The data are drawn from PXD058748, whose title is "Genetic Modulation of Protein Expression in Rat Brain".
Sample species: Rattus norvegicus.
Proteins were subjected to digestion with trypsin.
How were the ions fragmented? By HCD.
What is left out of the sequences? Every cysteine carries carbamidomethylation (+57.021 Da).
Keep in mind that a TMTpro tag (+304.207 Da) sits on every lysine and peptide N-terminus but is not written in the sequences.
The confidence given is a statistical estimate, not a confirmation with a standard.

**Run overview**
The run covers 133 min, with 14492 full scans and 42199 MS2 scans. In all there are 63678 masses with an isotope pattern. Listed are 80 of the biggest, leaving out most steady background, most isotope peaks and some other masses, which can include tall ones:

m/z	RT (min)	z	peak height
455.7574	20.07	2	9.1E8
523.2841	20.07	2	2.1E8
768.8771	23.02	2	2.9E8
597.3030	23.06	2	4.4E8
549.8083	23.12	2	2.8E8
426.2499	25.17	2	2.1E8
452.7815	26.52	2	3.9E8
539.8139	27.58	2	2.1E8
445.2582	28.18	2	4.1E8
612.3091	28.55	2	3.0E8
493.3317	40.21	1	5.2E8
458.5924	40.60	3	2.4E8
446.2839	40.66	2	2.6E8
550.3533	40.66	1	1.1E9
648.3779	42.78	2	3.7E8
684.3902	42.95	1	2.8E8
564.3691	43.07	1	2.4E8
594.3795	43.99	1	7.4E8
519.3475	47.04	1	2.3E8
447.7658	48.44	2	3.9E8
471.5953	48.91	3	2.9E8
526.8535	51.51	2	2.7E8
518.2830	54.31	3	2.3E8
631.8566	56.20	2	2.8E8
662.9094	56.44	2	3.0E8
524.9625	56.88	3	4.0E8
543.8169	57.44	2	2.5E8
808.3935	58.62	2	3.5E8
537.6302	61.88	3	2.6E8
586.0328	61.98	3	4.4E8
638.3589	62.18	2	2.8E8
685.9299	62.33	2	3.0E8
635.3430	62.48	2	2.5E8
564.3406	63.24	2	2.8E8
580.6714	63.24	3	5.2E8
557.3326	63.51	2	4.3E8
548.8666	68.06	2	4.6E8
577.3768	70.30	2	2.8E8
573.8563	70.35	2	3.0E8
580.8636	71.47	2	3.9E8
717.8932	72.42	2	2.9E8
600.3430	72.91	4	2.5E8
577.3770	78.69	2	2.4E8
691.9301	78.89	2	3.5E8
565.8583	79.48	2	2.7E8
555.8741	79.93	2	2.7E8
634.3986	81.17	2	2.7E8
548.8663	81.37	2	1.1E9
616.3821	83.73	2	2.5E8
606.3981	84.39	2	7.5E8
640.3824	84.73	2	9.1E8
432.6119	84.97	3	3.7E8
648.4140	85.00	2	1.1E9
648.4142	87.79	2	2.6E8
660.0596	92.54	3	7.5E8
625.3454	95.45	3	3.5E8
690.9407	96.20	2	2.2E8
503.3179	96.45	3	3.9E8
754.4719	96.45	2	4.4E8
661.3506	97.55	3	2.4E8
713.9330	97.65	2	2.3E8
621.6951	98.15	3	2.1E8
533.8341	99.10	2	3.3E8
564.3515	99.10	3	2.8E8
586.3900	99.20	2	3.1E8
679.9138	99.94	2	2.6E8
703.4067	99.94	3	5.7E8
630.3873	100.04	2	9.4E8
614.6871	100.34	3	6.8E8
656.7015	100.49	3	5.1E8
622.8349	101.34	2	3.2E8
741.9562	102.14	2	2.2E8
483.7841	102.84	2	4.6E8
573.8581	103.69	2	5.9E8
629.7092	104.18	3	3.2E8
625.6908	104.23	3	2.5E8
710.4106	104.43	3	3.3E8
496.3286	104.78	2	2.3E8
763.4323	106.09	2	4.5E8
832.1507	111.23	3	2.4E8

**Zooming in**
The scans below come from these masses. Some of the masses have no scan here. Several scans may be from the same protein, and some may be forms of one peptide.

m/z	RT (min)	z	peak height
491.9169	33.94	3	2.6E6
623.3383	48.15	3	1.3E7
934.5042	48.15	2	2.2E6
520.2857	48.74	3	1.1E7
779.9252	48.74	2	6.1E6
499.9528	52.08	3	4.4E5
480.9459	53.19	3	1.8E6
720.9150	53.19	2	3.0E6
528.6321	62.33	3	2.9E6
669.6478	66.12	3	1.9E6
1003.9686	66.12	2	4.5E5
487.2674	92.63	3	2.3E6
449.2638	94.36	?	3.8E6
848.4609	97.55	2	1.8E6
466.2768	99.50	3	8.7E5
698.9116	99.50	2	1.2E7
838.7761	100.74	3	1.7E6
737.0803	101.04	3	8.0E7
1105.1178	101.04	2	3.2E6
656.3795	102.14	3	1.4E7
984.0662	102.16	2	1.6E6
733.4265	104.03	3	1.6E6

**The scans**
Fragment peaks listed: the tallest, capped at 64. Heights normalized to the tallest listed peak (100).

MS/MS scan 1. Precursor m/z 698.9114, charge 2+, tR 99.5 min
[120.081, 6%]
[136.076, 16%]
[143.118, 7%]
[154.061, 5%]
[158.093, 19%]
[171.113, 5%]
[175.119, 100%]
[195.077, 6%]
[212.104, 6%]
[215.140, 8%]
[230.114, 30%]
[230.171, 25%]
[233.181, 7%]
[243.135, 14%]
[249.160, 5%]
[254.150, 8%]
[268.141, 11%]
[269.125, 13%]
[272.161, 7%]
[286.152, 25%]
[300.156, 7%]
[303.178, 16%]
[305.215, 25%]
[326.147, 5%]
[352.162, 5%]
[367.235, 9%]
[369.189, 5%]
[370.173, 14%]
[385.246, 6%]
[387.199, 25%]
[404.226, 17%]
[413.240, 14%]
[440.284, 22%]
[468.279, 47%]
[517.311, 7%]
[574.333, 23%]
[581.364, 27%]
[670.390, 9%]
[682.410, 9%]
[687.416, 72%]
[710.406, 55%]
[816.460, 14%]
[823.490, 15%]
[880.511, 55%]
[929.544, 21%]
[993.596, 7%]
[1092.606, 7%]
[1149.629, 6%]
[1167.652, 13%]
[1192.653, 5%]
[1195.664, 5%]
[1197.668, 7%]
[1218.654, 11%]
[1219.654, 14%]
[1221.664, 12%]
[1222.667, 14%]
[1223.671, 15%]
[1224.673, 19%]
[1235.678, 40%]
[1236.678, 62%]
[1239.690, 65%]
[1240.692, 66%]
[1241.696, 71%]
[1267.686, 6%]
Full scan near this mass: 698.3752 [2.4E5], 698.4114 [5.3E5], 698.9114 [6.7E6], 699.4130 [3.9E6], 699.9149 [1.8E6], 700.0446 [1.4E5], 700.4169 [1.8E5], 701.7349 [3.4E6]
Sequences that fit:
#1 YLELGITQR | very strong, 99%
Explained peaks: [(136.076, "immonium Y"), (143.118, "int(LG-CO)"), (158.093, "y_1-NH3"), (171.113, "int(LG)"), (175.119, "y_1"), (212.104, "int(TQ-H2O)"), (215.140, "int(IT)"), (230.114, "int(TQ)"), (243.135, "int(LE)"), (254.150, "int(GIT-H2O)"), (272.161, "int(GIT)"), (286.152, "y_2-NH3"), (300.156, "int(ELG)"), (303.178, "y_2"), (305.215, "cleaved tag"), (385.246, "int(LGIT)"), (387.199, "y_3-NH3"), (404.226, "y_3"), (413.240, "int(LELG)"), (440.284, "a_1"), (468.279, "b_1"), (517.311, "y_4"), (574.333, "y_5"), (581.364, "b_2"), (670.390, "y_6-NH3"), (682.410, "a_3"), (687.416, "y_6"), (710.406, "b_3"), (816.460, "y_7"), (823.490, "b_4"), (880.511, "b_5"), (929.544, "y_8"), (993.596, "b_6")]

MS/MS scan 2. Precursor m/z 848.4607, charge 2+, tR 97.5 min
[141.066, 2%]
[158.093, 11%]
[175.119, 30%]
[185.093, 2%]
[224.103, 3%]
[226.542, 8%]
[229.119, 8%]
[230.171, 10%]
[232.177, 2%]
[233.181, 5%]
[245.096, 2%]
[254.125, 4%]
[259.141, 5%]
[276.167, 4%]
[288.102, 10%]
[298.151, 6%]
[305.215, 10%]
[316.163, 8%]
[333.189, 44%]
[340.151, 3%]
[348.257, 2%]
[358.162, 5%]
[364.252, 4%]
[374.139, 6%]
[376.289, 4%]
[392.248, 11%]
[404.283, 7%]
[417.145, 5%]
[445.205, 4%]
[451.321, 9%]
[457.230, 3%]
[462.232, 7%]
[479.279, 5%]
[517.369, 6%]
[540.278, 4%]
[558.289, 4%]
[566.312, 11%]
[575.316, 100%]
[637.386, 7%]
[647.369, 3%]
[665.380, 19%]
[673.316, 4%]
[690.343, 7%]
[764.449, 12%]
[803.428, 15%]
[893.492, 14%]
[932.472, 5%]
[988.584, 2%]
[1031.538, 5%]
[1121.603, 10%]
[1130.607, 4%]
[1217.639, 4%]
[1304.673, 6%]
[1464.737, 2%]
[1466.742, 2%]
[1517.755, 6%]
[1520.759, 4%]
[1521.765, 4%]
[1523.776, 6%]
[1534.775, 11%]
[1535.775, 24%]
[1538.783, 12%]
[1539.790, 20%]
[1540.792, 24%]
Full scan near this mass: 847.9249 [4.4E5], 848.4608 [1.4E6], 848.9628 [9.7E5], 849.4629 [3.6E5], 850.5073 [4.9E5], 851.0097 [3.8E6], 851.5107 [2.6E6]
Sequences that fit:
#1 SSSVVELDLEGTR | very strong, 99%
Explained peaks: [(158.093, "y_1-NH3"), (175.119, "y_1"), (229.119, "int(VE)"), (259.141, "y_2-NH3"), (276.167, "y_2"), (305.215, "cleaved tag"), (316.163, "y_3-NH3"), (333.189, "y_3"), (340.151, "int(ELD-H2O)"), (358.162, "int(ELD)"), (364.252, "a_1"), (392.248, "b_1"), (445.205, "y_4-NH3"), (457.230, "int(VELD)"), (462.232, "y_4"), (479.279, "b_2"), (558.289, "y_5-NH3"), (566.312, "b_3"), (575.316, "y_5"), (637.386, "a_4"), (647.369, "b_4-H2O"), (665.380, "b_4"), (673.316, "y_6-NH3"), (690.343, "y_6"), (764.449, "b_5"), (803.428, "y_7"), (893.492, "b_6"), (932.472, "y_8"), (1031.538, "y_9"), (1121.603, "b_8"), (1130.607, "y_10"), (1217.639, "y_11"), (1304.673, "y_12")]

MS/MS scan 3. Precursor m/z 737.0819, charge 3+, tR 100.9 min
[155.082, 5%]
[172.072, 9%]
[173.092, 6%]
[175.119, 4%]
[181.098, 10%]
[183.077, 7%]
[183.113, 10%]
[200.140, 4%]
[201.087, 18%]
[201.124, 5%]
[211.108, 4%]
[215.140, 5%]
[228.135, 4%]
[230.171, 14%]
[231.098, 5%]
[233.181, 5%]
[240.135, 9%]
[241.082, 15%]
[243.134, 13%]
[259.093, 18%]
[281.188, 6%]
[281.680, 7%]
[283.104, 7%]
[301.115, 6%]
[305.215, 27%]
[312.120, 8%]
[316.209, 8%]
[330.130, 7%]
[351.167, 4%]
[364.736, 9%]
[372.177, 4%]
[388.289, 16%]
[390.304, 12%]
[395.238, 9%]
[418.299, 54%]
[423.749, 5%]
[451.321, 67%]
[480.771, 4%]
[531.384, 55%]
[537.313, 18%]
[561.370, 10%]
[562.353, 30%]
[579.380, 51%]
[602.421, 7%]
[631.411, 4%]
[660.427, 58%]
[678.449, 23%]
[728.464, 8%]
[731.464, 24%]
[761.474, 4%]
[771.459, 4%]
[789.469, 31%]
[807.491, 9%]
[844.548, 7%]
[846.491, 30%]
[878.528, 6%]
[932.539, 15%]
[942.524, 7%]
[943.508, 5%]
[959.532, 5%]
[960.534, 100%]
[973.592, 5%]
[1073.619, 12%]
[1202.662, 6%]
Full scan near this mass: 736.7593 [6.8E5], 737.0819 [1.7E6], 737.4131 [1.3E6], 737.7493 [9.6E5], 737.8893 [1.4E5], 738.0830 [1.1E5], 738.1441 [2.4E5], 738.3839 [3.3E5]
Sequences that fit:
#1 LLEEGNIEEAEVQK | very strong, 99%
Explained peaks: [(172.072, "int(GN)"), (173.092, "int(EA-CO)"), (183.077, "int(EA-H2O)"), (200.140, "int(NI-CO)"), (201.087, "int(EA)"), (215.140, "int(LE-CO)"), (228.135, "int(NI)"), (231.098, "int(EE-CO)"), (241.082, "int(EE-H2O)"), (243.134, "int(LE)"), (259.093, "int(EE)"), (281.680, "y_2-NH3++"), (283.104, "int(EGN-H2O)"), (301.115, "int(EGN)"), (305.215, "cleaved tag"), (312.120, "int(EEA-H2O)"), (330.130, "int(EEA)"), (372.177, "int(LEE)"), (390.304, "a_1"), (418.299, "b_1"), (451.321, "y_1"), (531.384, "b_2"), (561.370, "y_2-H2O"), (562.353, "y_2-NH3"), (579.380, "y_2"), (660.427, "b_3"), (678.449, "y_3"), (761.474, "a_4"), (771.459, "b_4-H2O"), (789.469, "b_4"), (807.491, "y_4"), (846.491, "b_5"), (878.528, "y_5"), (932.539, "a_6"), (942.524, "b_6-H2O"), (943.508, "b_6-NH3"), (960.534, "b_6"), (1073.619, "b_7"), (1202.662, "b_8")]

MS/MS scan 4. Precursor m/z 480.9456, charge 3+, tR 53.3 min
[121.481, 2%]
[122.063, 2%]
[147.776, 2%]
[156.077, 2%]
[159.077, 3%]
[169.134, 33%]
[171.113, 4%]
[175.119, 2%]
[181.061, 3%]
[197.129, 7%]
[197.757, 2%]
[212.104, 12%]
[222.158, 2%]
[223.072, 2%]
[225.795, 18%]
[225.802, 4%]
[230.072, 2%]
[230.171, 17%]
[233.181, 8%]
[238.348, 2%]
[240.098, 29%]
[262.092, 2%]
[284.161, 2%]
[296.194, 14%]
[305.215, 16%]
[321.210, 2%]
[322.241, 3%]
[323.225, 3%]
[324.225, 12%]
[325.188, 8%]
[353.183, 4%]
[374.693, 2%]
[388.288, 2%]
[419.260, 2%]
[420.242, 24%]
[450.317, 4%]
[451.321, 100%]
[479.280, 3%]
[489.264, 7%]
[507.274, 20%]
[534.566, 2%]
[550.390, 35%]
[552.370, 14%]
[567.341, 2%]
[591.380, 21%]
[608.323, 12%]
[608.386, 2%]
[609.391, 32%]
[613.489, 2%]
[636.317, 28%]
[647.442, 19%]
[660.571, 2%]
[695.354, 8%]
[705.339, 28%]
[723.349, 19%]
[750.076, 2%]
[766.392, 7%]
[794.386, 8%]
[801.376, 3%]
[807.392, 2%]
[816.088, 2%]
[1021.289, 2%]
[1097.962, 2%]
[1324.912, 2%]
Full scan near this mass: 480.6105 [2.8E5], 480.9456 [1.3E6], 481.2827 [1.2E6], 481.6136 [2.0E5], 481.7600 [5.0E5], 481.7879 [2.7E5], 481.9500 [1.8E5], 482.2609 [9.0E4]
Sequences that fit:
#1 DSESAPVK | very strong, 99%
Explained peaks: [(159.077, "int(SA)"), (169.134, "int(PV-CO)"), (197.129, "int(PV)"), (305.215, "cleaved tag"), (324.225, "y_3++"), (420.242, "b_1"), (451.321, "y_1"), (479.280, "a_2"), (489.264, "b_2-H2O"), (507.274, "b_2"), (550.390, "y_2"), (608.323, "a_3"), (636.317, "b_3"), (647.442, "y_3"), (695.354, "a_4"), (705.339, "b_4-H2O"), (723.349, "b_4"), (766.392, "a_5"), (794.386, "b_5")]

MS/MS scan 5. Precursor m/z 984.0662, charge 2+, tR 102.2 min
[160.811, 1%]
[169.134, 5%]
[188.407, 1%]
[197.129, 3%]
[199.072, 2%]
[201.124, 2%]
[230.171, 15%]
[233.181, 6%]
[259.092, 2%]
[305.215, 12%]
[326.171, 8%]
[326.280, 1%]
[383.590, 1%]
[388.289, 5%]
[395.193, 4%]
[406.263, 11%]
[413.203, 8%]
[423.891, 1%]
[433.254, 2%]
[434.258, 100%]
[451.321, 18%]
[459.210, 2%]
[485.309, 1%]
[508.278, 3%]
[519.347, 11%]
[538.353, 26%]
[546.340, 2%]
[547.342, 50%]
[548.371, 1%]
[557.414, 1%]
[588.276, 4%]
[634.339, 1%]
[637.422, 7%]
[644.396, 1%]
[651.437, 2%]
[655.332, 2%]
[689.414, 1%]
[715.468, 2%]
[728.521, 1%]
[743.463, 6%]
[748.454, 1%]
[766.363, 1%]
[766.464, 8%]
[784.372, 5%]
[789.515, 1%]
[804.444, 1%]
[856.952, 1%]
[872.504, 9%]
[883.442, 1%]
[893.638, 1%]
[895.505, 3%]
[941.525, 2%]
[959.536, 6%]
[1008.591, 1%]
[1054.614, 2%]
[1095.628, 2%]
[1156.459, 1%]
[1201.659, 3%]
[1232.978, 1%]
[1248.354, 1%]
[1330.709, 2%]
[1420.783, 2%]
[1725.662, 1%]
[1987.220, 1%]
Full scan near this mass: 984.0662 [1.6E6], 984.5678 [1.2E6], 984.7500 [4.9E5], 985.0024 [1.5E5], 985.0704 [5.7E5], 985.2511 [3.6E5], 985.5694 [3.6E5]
Sequences that fit:
#1 EIPVESIEEVSK | very strong, 99%
Explained peaks: [(169.134, "int(PV-CO)"), (197.129, "int(PV)"), (201.124, "int(SI)"), (259.092, "int(EE)"), (305.215, "cleaved tag"), (326.171, "int(PVE)"), (406.263, "a_1"), (413.203, "int(PVES)"), (434.258, "b_1"), (451.321, "y_1"), (459.210, "int(ESIE)"), (519.347, "a_2"), (538.353, "y_2"), (547.342, "b_2"), (637.422, "y_3"), (644.396, "b_3"), (655.332, "int(PVESIE)"), (715.468, "a_4"), (743.463, "b_4"), (748.454, "y_4-H2O"), (766.464, "y_4"), (872.504, "b_5"), (895.505, "y_5"), (941.525, "b_6-H2O"), (959.536, "b_6"), (1008.591, "y_6"), (1054.614, "b_7-H2O"), (1095.628, "y_7"), (1201.659, "b_8"), (1330.709, "b_9"), (1420.783, "y_10")]

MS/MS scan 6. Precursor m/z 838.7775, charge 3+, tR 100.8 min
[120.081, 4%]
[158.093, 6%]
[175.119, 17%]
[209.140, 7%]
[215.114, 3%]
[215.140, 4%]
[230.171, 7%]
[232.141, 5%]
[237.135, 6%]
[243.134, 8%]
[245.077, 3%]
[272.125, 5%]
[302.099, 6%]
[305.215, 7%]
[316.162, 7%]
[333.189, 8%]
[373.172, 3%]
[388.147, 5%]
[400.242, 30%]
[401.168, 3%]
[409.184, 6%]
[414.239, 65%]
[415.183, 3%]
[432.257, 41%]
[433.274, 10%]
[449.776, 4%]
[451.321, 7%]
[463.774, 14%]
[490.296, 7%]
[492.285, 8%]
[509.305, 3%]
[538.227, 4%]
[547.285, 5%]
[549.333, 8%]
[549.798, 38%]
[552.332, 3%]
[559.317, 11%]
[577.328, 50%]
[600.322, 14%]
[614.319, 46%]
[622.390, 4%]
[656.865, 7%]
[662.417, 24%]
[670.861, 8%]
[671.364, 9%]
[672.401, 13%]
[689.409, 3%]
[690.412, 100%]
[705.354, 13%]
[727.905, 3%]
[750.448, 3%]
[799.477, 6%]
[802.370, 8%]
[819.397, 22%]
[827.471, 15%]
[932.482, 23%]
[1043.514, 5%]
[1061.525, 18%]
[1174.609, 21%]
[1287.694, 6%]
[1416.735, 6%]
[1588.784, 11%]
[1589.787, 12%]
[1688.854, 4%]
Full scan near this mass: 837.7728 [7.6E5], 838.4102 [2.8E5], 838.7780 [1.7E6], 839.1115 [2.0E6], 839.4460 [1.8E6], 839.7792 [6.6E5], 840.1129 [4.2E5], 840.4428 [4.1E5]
Sequences that fit:
#1 QGSLHVGDEILEINGTDVTGR | very strong, 99%
Explained peaks: [(158.093, "y_1-NH3"), (175.119, "y_1"), (209.140, "int(HV-CO)"), (215.114, "y_2-NH3"), (215.140, "int(EI-CO)"), (232.141, "y_2"), (237.135, "int(HV)"), (243.134, "int(EI)"), (245.077, "int(DE)"), (272.125, "int(VGD)"), (302.099, "int(GDE)"), (305.215, "cleaved tag"), (316.162, "y_3-NH3"), (333.189, "y_3"), (373.172, "int(GTDV)"), (388.147, "int(NGTD)"), (401.168, "int(VGDE)"), (409.184, "int(HVGD)"), (414.239, "b_5++"), (415.183, "int(GDEI)"), (432.257, "y_4"), (433.274, "b_1"), (463.774, "b_6++"), (490.296, "b_2"), (492.285, "b_7++"), (547.285, "y_5"), (549.333, "a_3"), (549.798, "b_8++"), (559.317, "b_3-H2O"), (577.328, "b_3"), (614.319, "b_9++"), (662.417, "a_4"), (670.861, "b_10++"), (671.364, "b_10++ 13C"), (672.401, "b_4-H2O"), (690.412, "b_4"), (705.354, "y_7"), (799.477, "a_5"), (802.370, "y_8-NH3"), (819.397, "y_8"), (827.471, "b_5"), (932.482, "y_9"), (1043.514, "y_10-H2O"), (1061.525, "y_10"), (1174.609, "y_11"), (1287.694, "y_12"), (1416.735, "y_13"), (1588.784, "y_15"), (1589.787, "y_15 13C")]

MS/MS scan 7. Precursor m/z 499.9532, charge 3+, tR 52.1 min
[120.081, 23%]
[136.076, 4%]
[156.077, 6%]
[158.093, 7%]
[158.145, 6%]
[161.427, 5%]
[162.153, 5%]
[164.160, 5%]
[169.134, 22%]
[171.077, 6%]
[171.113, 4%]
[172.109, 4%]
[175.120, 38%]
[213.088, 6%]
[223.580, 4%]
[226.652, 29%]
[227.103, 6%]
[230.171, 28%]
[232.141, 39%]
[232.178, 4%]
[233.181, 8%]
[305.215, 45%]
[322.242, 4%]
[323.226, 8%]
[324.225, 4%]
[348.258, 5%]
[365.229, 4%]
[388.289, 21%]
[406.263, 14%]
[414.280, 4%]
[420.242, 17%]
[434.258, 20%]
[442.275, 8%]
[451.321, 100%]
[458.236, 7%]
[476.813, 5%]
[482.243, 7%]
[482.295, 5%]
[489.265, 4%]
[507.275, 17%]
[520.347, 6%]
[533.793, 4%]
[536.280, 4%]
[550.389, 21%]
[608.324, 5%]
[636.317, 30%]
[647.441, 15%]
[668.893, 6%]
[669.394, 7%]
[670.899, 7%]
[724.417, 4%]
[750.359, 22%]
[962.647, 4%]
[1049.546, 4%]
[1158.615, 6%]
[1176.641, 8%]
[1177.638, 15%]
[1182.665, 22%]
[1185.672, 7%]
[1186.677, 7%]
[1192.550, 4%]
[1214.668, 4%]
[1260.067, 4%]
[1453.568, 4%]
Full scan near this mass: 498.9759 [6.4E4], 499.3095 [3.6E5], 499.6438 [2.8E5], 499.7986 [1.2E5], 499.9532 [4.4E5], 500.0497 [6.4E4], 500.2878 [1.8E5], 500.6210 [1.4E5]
Sequences that fit:
#1 DSENTPVK | strong, 95%
Explained peaks: [(305.215, "cleaved tag"), (324.225, "y_3++"), (420.242, "b_1"), (451.321, "y_1"), (489.265, "b_2-H2O"), (507.275, "b_2"), (550.389, "y_2"), (608.324, "a_3"), (636.317, "b_3"), (647.441, "y_3"), (750.359, "b_4")]

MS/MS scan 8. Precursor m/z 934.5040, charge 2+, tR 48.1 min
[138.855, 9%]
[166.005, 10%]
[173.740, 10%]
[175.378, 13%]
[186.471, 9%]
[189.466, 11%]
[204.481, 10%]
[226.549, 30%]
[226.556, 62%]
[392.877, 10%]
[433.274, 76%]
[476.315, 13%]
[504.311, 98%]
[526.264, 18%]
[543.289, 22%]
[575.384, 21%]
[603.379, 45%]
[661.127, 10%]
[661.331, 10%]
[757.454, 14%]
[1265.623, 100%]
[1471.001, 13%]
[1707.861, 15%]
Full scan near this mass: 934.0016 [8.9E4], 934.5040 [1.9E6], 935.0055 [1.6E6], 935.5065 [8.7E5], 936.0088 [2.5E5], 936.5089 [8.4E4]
Sequences that fit:
#1 QAVPGPQQSQPPSSR | strong, 90%
Explained peaks: [(433.274, "b_1"), (476.315, "a_2"), (504.311, "b_2"), (526.264, "y_5-NH3"), (543.289, "y_5"), (575.384, "a_3"), (603.379, "b_3"), (757.454, "b_5"), (1265.623, "y_12")]

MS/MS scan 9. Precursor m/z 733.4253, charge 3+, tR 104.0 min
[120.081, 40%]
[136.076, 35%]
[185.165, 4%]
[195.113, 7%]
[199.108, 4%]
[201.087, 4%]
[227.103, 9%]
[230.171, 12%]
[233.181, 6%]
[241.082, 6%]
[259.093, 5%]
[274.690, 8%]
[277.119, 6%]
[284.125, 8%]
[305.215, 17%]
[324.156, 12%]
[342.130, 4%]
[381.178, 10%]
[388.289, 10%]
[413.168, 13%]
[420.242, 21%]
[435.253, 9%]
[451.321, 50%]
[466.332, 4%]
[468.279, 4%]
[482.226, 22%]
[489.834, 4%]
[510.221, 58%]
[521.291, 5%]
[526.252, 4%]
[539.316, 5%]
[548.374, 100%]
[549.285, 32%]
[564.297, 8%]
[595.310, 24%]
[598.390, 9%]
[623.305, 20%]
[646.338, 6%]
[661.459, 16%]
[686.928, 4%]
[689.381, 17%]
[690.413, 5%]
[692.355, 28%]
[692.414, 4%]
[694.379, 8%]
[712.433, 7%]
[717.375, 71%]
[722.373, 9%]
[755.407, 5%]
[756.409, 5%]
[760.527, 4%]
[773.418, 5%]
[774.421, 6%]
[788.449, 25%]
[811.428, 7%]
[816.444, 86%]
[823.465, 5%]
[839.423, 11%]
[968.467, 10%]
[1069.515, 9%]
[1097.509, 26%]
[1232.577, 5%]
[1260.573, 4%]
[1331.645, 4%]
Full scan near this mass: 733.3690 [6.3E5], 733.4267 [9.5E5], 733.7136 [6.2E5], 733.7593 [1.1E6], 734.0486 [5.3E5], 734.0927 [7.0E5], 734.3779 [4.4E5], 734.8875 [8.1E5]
Sequences that fit:
#1 DEPAVPPEGELVLPK | very strong, 99%
Explained peaks: [(195.113, "int(PP)"), (199.108, "int(EP-CO)"), (227.103, "int(EP)"), (274.690, "y_2++"), (284.125, "int(PEG)"), (305.215, "cleaved tag"), (324.156, "int(PPE)"), (381.178, "int(PPEG)"), (413.168, "int(PEGE)"), (420.242, "b_1"), (451.321, "y_1"), (510.221, "int(PPEGE)"), (521.291, "a_2"), (526.252, "int(PEGEL)"), (548.374, "y_2"), (549.285, "b_2"), (623.305, "int(PPEGEL)"), (646.338, "b_3"), (661.459, "y_3"), (689.381, "a_4"), (717.375, "b_4"), (760.527, "y_4"), (788.449, "a_5"), (816.444, "b_5")]

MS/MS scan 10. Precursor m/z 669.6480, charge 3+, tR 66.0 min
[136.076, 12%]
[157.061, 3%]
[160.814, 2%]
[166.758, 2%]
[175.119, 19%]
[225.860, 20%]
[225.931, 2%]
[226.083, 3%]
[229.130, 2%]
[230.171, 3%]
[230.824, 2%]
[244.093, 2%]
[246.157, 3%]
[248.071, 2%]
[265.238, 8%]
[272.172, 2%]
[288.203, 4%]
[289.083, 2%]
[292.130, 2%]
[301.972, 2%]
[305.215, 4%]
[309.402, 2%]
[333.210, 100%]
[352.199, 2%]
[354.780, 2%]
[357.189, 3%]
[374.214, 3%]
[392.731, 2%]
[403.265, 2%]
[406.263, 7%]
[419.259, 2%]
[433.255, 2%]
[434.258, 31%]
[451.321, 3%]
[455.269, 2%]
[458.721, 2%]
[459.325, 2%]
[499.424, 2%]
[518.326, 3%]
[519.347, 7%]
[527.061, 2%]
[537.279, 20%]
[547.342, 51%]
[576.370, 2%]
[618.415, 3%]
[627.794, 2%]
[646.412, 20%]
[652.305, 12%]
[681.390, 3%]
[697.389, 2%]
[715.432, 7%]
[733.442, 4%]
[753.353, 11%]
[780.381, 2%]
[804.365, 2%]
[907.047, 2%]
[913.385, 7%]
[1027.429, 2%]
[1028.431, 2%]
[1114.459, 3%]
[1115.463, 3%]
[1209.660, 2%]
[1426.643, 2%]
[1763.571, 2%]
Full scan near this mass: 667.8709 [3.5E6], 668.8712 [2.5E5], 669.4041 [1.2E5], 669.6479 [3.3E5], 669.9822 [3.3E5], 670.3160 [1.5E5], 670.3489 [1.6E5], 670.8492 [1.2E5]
Sequences that fit:
#1 ELVSCSNCTDYQAR | very strong, 99%
Explained peaks: [(136.076, "immonium Y"), (175.119, "y_1"), (229.130, "y_2-NH3"), (246.157, "y_2"), (248.071, "int(SC)"), (292.130, "int(YQ)"), (305.215, "cleaved tag"), (357.189, "y_3-NH3"), (374.214, "y_3"), (406.263, "a_1"), (434.258, "b_1"), (519.347, "a_2"), (537.279, "y_4"), (547.342, "b_2"), (618.415, "a_3"), (646.412, "b_3"), (652.305, "y_5"), (715.432, "b_4-H2O"), (733.442, "b_4"), (753.353, "y_6"), (913.385, "y_7"), (1027.429, "y_8"), (1028.431, "y_8 13C"), (1114.459, "y_9"), (1115.463, "y_9 13C")]

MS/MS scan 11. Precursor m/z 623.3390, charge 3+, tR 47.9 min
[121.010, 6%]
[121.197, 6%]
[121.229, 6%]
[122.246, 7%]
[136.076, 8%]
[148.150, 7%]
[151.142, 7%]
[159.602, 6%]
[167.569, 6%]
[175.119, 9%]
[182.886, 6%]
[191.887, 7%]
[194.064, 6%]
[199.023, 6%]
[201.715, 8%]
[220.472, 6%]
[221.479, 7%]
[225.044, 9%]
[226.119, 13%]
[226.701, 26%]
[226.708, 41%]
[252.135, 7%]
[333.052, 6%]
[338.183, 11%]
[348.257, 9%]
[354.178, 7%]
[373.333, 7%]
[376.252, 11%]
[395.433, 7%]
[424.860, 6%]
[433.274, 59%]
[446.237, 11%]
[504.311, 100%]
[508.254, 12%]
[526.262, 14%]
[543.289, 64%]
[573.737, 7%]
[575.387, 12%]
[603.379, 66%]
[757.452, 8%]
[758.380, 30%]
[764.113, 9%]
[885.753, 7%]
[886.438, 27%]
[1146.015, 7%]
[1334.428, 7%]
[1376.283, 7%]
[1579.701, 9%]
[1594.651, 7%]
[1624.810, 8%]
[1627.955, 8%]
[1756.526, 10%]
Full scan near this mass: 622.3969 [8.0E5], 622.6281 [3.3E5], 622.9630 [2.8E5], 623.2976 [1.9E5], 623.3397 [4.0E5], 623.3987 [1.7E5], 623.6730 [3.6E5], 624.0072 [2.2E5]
The same neutral mass as scan 8, at another charge and at about the same time. Recurring here: that scan's b_1, b_2, b_3, b_5 and y_5.
Sequences that fit:
#1 QAVPGPQQSQPPSSR | very strong, 99%
Explained peaks: [(175.119, "y_1"), (226.119, "int(PQ)"), (252.135, "int(PGP)"), (354.178, "int(PQQ)"), (433.274, "b_1"), (446.237, "y_4"), (504.311, "b_2"), (508.254, "int(PGPQQ)"), (526.262, "y_5-NH3"), (543.289, "y_5"), (575.387, "a_3"), (603.379, "b_3"), (757.452, "b_5"), (758.380, "y_7"), (886.438, "y_8")]

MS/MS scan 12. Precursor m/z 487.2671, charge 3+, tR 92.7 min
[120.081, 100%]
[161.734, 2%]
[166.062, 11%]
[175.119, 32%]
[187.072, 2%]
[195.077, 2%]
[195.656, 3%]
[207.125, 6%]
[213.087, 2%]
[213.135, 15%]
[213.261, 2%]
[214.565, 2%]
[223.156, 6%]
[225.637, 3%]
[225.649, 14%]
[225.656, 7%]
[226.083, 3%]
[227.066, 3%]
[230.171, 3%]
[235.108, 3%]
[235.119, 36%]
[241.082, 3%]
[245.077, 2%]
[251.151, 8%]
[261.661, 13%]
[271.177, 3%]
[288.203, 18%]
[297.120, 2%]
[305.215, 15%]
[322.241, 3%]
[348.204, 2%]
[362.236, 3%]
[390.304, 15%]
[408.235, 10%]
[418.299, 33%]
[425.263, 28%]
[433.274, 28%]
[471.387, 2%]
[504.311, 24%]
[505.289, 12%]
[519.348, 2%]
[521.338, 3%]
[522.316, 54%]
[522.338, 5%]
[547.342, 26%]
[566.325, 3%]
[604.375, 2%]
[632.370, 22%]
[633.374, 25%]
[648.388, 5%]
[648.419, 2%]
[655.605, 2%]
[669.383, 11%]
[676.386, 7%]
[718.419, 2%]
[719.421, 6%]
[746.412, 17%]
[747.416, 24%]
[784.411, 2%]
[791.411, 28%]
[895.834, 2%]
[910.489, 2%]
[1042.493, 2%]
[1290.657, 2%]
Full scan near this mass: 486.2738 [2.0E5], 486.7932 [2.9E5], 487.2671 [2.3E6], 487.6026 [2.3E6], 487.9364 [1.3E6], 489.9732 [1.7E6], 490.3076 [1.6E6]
Sequences that fit:
#1 IEEDFPHIR | very strong, 99%
Explained peaks: [(120.081, "immonium F"), (175.119, "y_1"), (207.125, "int(PH-CO)"), (213.135, "y_3++"), (223.156, "int(HI-CO)"), (227.066, "int(ED-H2O)"), (235.119, "int(PH)"), (245.077, "int(ED)"), (251.151, "int(HI)"), (261.661, "y_4++"), (271.177, "y_2-NH3"), (288.203, "y_2"), (305.215, "cleaved tag"), (348.204, "int(PHI)"), (390.304, "a_1"), (408.235, "y_3-NH3"), (418.299, "b_1"), (425.263, "y_3"), (505.289, "y_4-NH3"), (519.348, "a_2"), (522.316, "y_4"), (547.342, "b_2"), (648.388, "a_3"), (669.383, "y_5"), (676.386, "b_3"), (784.411, "y_6"), (791.411, "b_4"), (1042.493, "y_8")]

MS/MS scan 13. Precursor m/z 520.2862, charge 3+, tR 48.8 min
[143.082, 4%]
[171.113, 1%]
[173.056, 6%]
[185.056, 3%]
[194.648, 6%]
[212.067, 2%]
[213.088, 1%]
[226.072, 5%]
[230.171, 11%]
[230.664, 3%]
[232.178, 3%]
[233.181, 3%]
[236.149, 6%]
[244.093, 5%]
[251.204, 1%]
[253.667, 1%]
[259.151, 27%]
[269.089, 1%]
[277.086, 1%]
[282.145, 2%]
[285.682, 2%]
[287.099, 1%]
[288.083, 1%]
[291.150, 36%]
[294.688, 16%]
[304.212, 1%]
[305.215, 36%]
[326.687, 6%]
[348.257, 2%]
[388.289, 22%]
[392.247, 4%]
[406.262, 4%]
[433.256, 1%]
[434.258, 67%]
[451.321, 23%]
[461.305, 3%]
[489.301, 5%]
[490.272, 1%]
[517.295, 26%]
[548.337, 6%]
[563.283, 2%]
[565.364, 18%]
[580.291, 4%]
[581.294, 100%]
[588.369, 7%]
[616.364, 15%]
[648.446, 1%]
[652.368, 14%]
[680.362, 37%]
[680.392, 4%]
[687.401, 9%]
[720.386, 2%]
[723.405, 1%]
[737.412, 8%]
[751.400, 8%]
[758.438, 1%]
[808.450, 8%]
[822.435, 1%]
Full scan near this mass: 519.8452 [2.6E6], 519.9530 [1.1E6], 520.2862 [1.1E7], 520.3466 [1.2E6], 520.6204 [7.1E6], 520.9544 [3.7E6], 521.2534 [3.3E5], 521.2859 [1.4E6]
Sequences that fit:
#1 EM[Oxidation]VAAGDNK | very strong, 99%
Explained peaks: [(143.082, "int(AA)"), (171.113, "int(VA)"), (173.056, "int(GD)"), (244.093, "int(AGD)"), (287.099, "int(GDN)"), (305.215, "cleaved tag"), (406.262, "a_1"), (434.258, "b_1"), (451.321, "y_1"), (517.295, "b_2-CH4SO"), (548.337, "y_2-NH3"), (563.283, "b_2-H2O"), (565.364, "y_2"), (581.294, "b_2"), (616.364, "b_3-CH4SO"), (652.368, "a_3"), (680.362, "b_3"), (680.392, "y_3"), (687.401, "b_4-CH4SO"), (720.386, "y_4-NH3"), (723.405, "a_4"), (737.412, "y_4"), (751.400, "b_4"), (758.438, "b_5-CH4SO"), (808.450, "y_5"), (822.435, "b_5")]

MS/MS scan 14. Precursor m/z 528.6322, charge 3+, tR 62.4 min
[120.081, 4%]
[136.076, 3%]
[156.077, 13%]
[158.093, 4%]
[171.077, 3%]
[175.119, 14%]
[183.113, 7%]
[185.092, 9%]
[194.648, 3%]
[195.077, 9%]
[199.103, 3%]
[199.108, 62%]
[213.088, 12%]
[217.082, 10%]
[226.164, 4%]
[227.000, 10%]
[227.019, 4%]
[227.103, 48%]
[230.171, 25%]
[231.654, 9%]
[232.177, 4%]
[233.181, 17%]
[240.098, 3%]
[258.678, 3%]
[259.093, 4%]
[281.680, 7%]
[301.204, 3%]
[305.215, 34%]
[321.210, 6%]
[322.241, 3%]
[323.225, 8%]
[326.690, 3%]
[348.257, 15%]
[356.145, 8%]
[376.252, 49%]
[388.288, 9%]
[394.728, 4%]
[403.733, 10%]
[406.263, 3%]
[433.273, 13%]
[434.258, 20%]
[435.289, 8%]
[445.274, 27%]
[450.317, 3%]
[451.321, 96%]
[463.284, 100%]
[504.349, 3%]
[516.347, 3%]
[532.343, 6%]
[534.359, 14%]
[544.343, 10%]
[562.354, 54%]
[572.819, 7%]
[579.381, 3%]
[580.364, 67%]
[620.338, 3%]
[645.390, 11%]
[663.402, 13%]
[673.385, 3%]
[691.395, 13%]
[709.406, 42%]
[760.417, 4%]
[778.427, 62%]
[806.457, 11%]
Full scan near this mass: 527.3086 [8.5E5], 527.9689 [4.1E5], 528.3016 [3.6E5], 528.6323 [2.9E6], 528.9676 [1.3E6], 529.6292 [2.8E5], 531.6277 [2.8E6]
Sequences that fit:
#1 ASVTDPEEK | very strong, 99%
Explained peaks: [(185.092, "int(DP-CO)"), (199.108, "int(PE-CO)"), (213.088, "int(DP)"), (217.082, "int(TD)"), (226.164, "y_1++"), (227.103, "int(PE)"), (259.093, "int(EE)"), (281.680, "y_2-H2O++"), (305.215, "cleaved tag"), (348.257, "a_1"), (356.145, "int(PEE)"), (376.252, "b_1"), (394.728, "y_4-H2O++"), (403.733, "y_4++"), (435.289, "a_2"), (445.274, "b_2-H2O"), (451.321, "y_1"), (463.284, "b_2"), (534.359, "a_3"), (544.343, "b_3-H2O"), (562.354, "b_3"), (580.364, "y_2"), (645.390, "b_4-H2O"), (663.402, "b_4"), (691.395, "y_3-H2O"), (709.406, "y_3"), (760.417, "b_5-H2O"), (778.427, "b_5"), (806.457, "y_4")]

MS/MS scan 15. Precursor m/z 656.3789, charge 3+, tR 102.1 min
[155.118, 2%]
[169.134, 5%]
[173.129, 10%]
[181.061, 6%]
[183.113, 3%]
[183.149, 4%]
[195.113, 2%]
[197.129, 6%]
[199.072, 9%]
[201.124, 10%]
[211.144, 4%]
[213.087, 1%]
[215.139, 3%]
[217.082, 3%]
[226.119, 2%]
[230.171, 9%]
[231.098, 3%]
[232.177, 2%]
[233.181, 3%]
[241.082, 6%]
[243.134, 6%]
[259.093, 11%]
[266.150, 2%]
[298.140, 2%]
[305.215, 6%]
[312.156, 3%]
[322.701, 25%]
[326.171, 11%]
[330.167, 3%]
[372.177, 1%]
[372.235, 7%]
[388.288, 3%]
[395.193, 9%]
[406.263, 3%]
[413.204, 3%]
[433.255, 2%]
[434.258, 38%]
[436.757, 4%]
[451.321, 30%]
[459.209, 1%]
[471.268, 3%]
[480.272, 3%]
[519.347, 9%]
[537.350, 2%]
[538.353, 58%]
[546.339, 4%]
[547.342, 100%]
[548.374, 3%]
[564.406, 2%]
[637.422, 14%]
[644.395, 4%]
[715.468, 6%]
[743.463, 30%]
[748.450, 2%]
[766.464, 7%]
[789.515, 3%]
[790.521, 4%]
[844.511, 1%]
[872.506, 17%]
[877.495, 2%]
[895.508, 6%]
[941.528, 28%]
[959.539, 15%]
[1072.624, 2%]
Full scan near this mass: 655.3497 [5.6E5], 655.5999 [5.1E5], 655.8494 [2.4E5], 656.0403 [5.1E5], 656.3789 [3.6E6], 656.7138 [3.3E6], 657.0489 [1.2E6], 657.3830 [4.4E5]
Same neutral mass as scan 5, at another charge and at about the same time. Shared peaks include that scan's b_4, b_5, b_6, y_1, y_2, y_3, y_4 and y_5.
Sequences that fit:
#1 EIPVESIEEVSK | very strong, 99%
Explained peaks: [(169.134, "int(PV-CO)"), (173.129, "int(SI-CO)"), (183.113, "int(SI-H2O)"), (183.149, "int(IP-CO)"), (197.129, "int(PV)"), (199.072, "int(ES-H2O)"), (201.124, "int(SI)"), (211.144, "int(IP)"), (215.139, "int(IE-CO)"), (217.082, "int(ES)"), (231.098, "int(EE-CO)"), (241.082, "int(EE-H2O)"), (243.134, "int(IE)"), (259.093, "int(EE)"), (305.215, "cleaved tag"), (312.156, "int(ESI-H2O)"), (326.171, "int(PVE)"), (330.167, "int(ESI)"), (372.177, "int(IEE)"), (406.263, "a_1"), (413.204, "int(PVES)"), (434.258, "b_1"), (451.321, "y_1"), (459.209, "int(ESIE)"), (519.347, "a_2"), (538.353, "y_2"), (547.342, "b_2"), (637.422, "y_3"), (644.395, "b_3"), (715.468, "a_4"), (743.463, "b_4"), (748.450, "y_4-H2O"), (766.464, "y_4"), (844.511, "a_5"), (872.506, "b_5"), (877.495, "y_5-H2O"), (895.508, "y_5"), (941.528, "b_6-H2O"), (959.539, "b_6"), (1072.624, "b_7")]

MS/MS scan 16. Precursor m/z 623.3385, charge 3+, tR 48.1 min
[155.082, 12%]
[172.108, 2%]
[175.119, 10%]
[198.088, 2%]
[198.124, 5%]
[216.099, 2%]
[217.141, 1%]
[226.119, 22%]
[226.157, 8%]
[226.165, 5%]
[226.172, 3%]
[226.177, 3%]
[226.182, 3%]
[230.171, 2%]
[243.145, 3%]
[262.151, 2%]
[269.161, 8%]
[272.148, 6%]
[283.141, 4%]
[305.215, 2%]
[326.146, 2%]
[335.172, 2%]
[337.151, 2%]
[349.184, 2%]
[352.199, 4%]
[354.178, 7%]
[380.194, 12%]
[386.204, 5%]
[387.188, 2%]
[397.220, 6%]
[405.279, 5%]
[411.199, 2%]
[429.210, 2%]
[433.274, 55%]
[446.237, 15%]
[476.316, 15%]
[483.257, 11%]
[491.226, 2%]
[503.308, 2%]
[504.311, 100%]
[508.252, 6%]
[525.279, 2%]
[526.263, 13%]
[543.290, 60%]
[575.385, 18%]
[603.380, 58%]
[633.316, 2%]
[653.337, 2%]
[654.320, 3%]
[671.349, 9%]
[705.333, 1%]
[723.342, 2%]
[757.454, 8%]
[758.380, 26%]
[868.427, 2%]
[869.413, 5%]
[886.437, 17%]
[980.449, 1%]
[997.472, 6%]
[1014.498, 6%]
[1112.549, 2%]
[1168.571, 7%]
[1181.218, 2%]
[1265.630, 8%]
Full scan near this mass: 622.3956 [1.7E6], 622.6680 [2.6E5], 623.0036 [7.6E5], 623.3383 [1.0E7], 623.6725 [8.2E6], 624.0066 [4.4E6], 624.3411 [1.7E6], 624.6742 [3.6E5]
Same neutral mass as scan 8, at another charge and at about the same time. Shared peaks include that scan's b_1, b_2, b_3, b_5, y_5 and y_12.
Sequences that fit:
#1 QAVPGPQQSQPPSSR | very strong, 99%
Explained peaks: [(155.082, "int(PG)"), (175.119, "y_1"), (198.088, "int(QS-H2O)"), (198.124, "int(PQ-CO)"), (216.099, "int(QS)"), (226.119, "int(PQ)"), (262.151, "y_2"), (272.148, "y_5++"), (283.141, "int(GPQ)"), (305.215, "cleaved tag"), (349.184, "y_3"), (354.178, "int(PQQ)"), (380.194, "int(PGPQ)"), (405.279, "a_1"), (411.199, "int(GPQQ)"), (429.210, "y_4-NH3"), (433.274, "b_1"), (446.237, "y_4"), (476.316, "a_2"), (504.311, "b_2"), (508.252, "int(PGPQQ)"), (525.279, "y_5-H2O"), (526.263, "y_5-NH3"), (543.290, "y_5"), (575.385, "a_3"), (603.380, "b_3"), (633.316, "y_12++"), (653.337, "y_6-H2O"), (654.320, "y_6-NH3"), (671.349, "y_6"), (757.454, "b_5"), (758.380, "y_7"), (868.427, "y_8-H2O"), (869.413, "y_8-NH3"), (886.437, "y_8"), (997.472, "y_9-NH3"), (1014.498, "y_9"), (1168.571, "y_11"), (1265.630, "y_12")]

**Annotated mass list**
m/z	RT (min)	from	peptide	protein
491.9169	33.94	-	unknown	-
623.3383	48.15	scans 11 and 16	QAVPGPQQSQPPSSR	Bsn
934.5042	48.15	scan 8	QAVPGPQQSQPPSSR	Bsn
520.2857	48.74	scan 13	EM[Oxidation]VAAGDNK	Gls
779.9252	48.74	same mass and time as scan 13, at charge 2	EM[Oxidation]VAAGDNK	Gls
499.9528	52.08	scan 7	DSENTPVK	a variant or close relative of Smarcc2
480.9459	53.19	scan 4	DSESAPVK	Smarcc2
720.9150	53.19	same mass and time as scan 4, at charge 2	DSESAPVK	Smarcc2
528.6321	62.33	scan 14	ASVTDPEEK	Pds5b
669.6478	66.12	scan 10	ELVSCSNCTDYQAR	Sars1
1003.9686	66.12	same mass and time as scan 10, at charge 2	ELVSCSNCTDYQAR	Sars1
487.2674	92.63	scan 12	IEEDFPHIR	Pds5b
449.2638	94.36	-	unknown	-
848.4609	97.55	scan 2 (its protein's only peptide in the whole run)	SSSVVELDLEGTR	Larp7 (rests on one peptide)
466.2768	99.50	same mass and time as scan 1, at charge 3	YLELGITQR	Bsn
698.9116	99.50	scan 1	YLELGITQR	Bsn
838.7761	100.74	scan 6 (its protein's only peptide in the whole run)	QGSLHVGDEILEINGTDVTGR	Mpp1 (rests on one peptide)
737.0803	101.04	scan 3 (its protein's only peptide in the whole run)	LLEEGNIEEAEVQK	Osbpl3 (rests on one peptide)
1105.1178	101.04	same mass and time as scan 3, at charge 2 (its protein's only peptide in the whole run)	LLEEGNIEEAEVQK	Osbpl3 (rests on one peptide)
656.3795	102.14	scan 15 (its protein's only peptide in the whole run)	EIPVESIEEVSK	Oga (rests on one peptide)
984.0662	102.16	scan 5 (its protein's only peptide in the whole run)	EIPVESIEEVSK	Oga (rests on one peptide)
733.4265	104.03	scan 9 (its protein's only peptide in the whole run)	DEPAVPPEGELVLPK	Nhsl2 (rests on one peptide)

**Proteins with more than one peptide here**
- Scans 1, 8, 11 and 16: 2 peptides of Protein bassoon (Bsn, O88778). These scans cover residues 2972-2980 and 3746-3760 of its 3938 residues.
- Scans 4 and 7: 2 peptides of SWI/SNF related, matrix associated, actin dependent regulator of chromatin, subfamily c, member 2 (Smarcc2, D4A510) or of its close relatives.
- Scans 12 and 14: 2 peptides of Sister chromatid cohesion protein PDS5 homolog B (Pds5b, Q6TRW4). These scans cover residues 699-707 and 1220-1228 of its 1447 residues.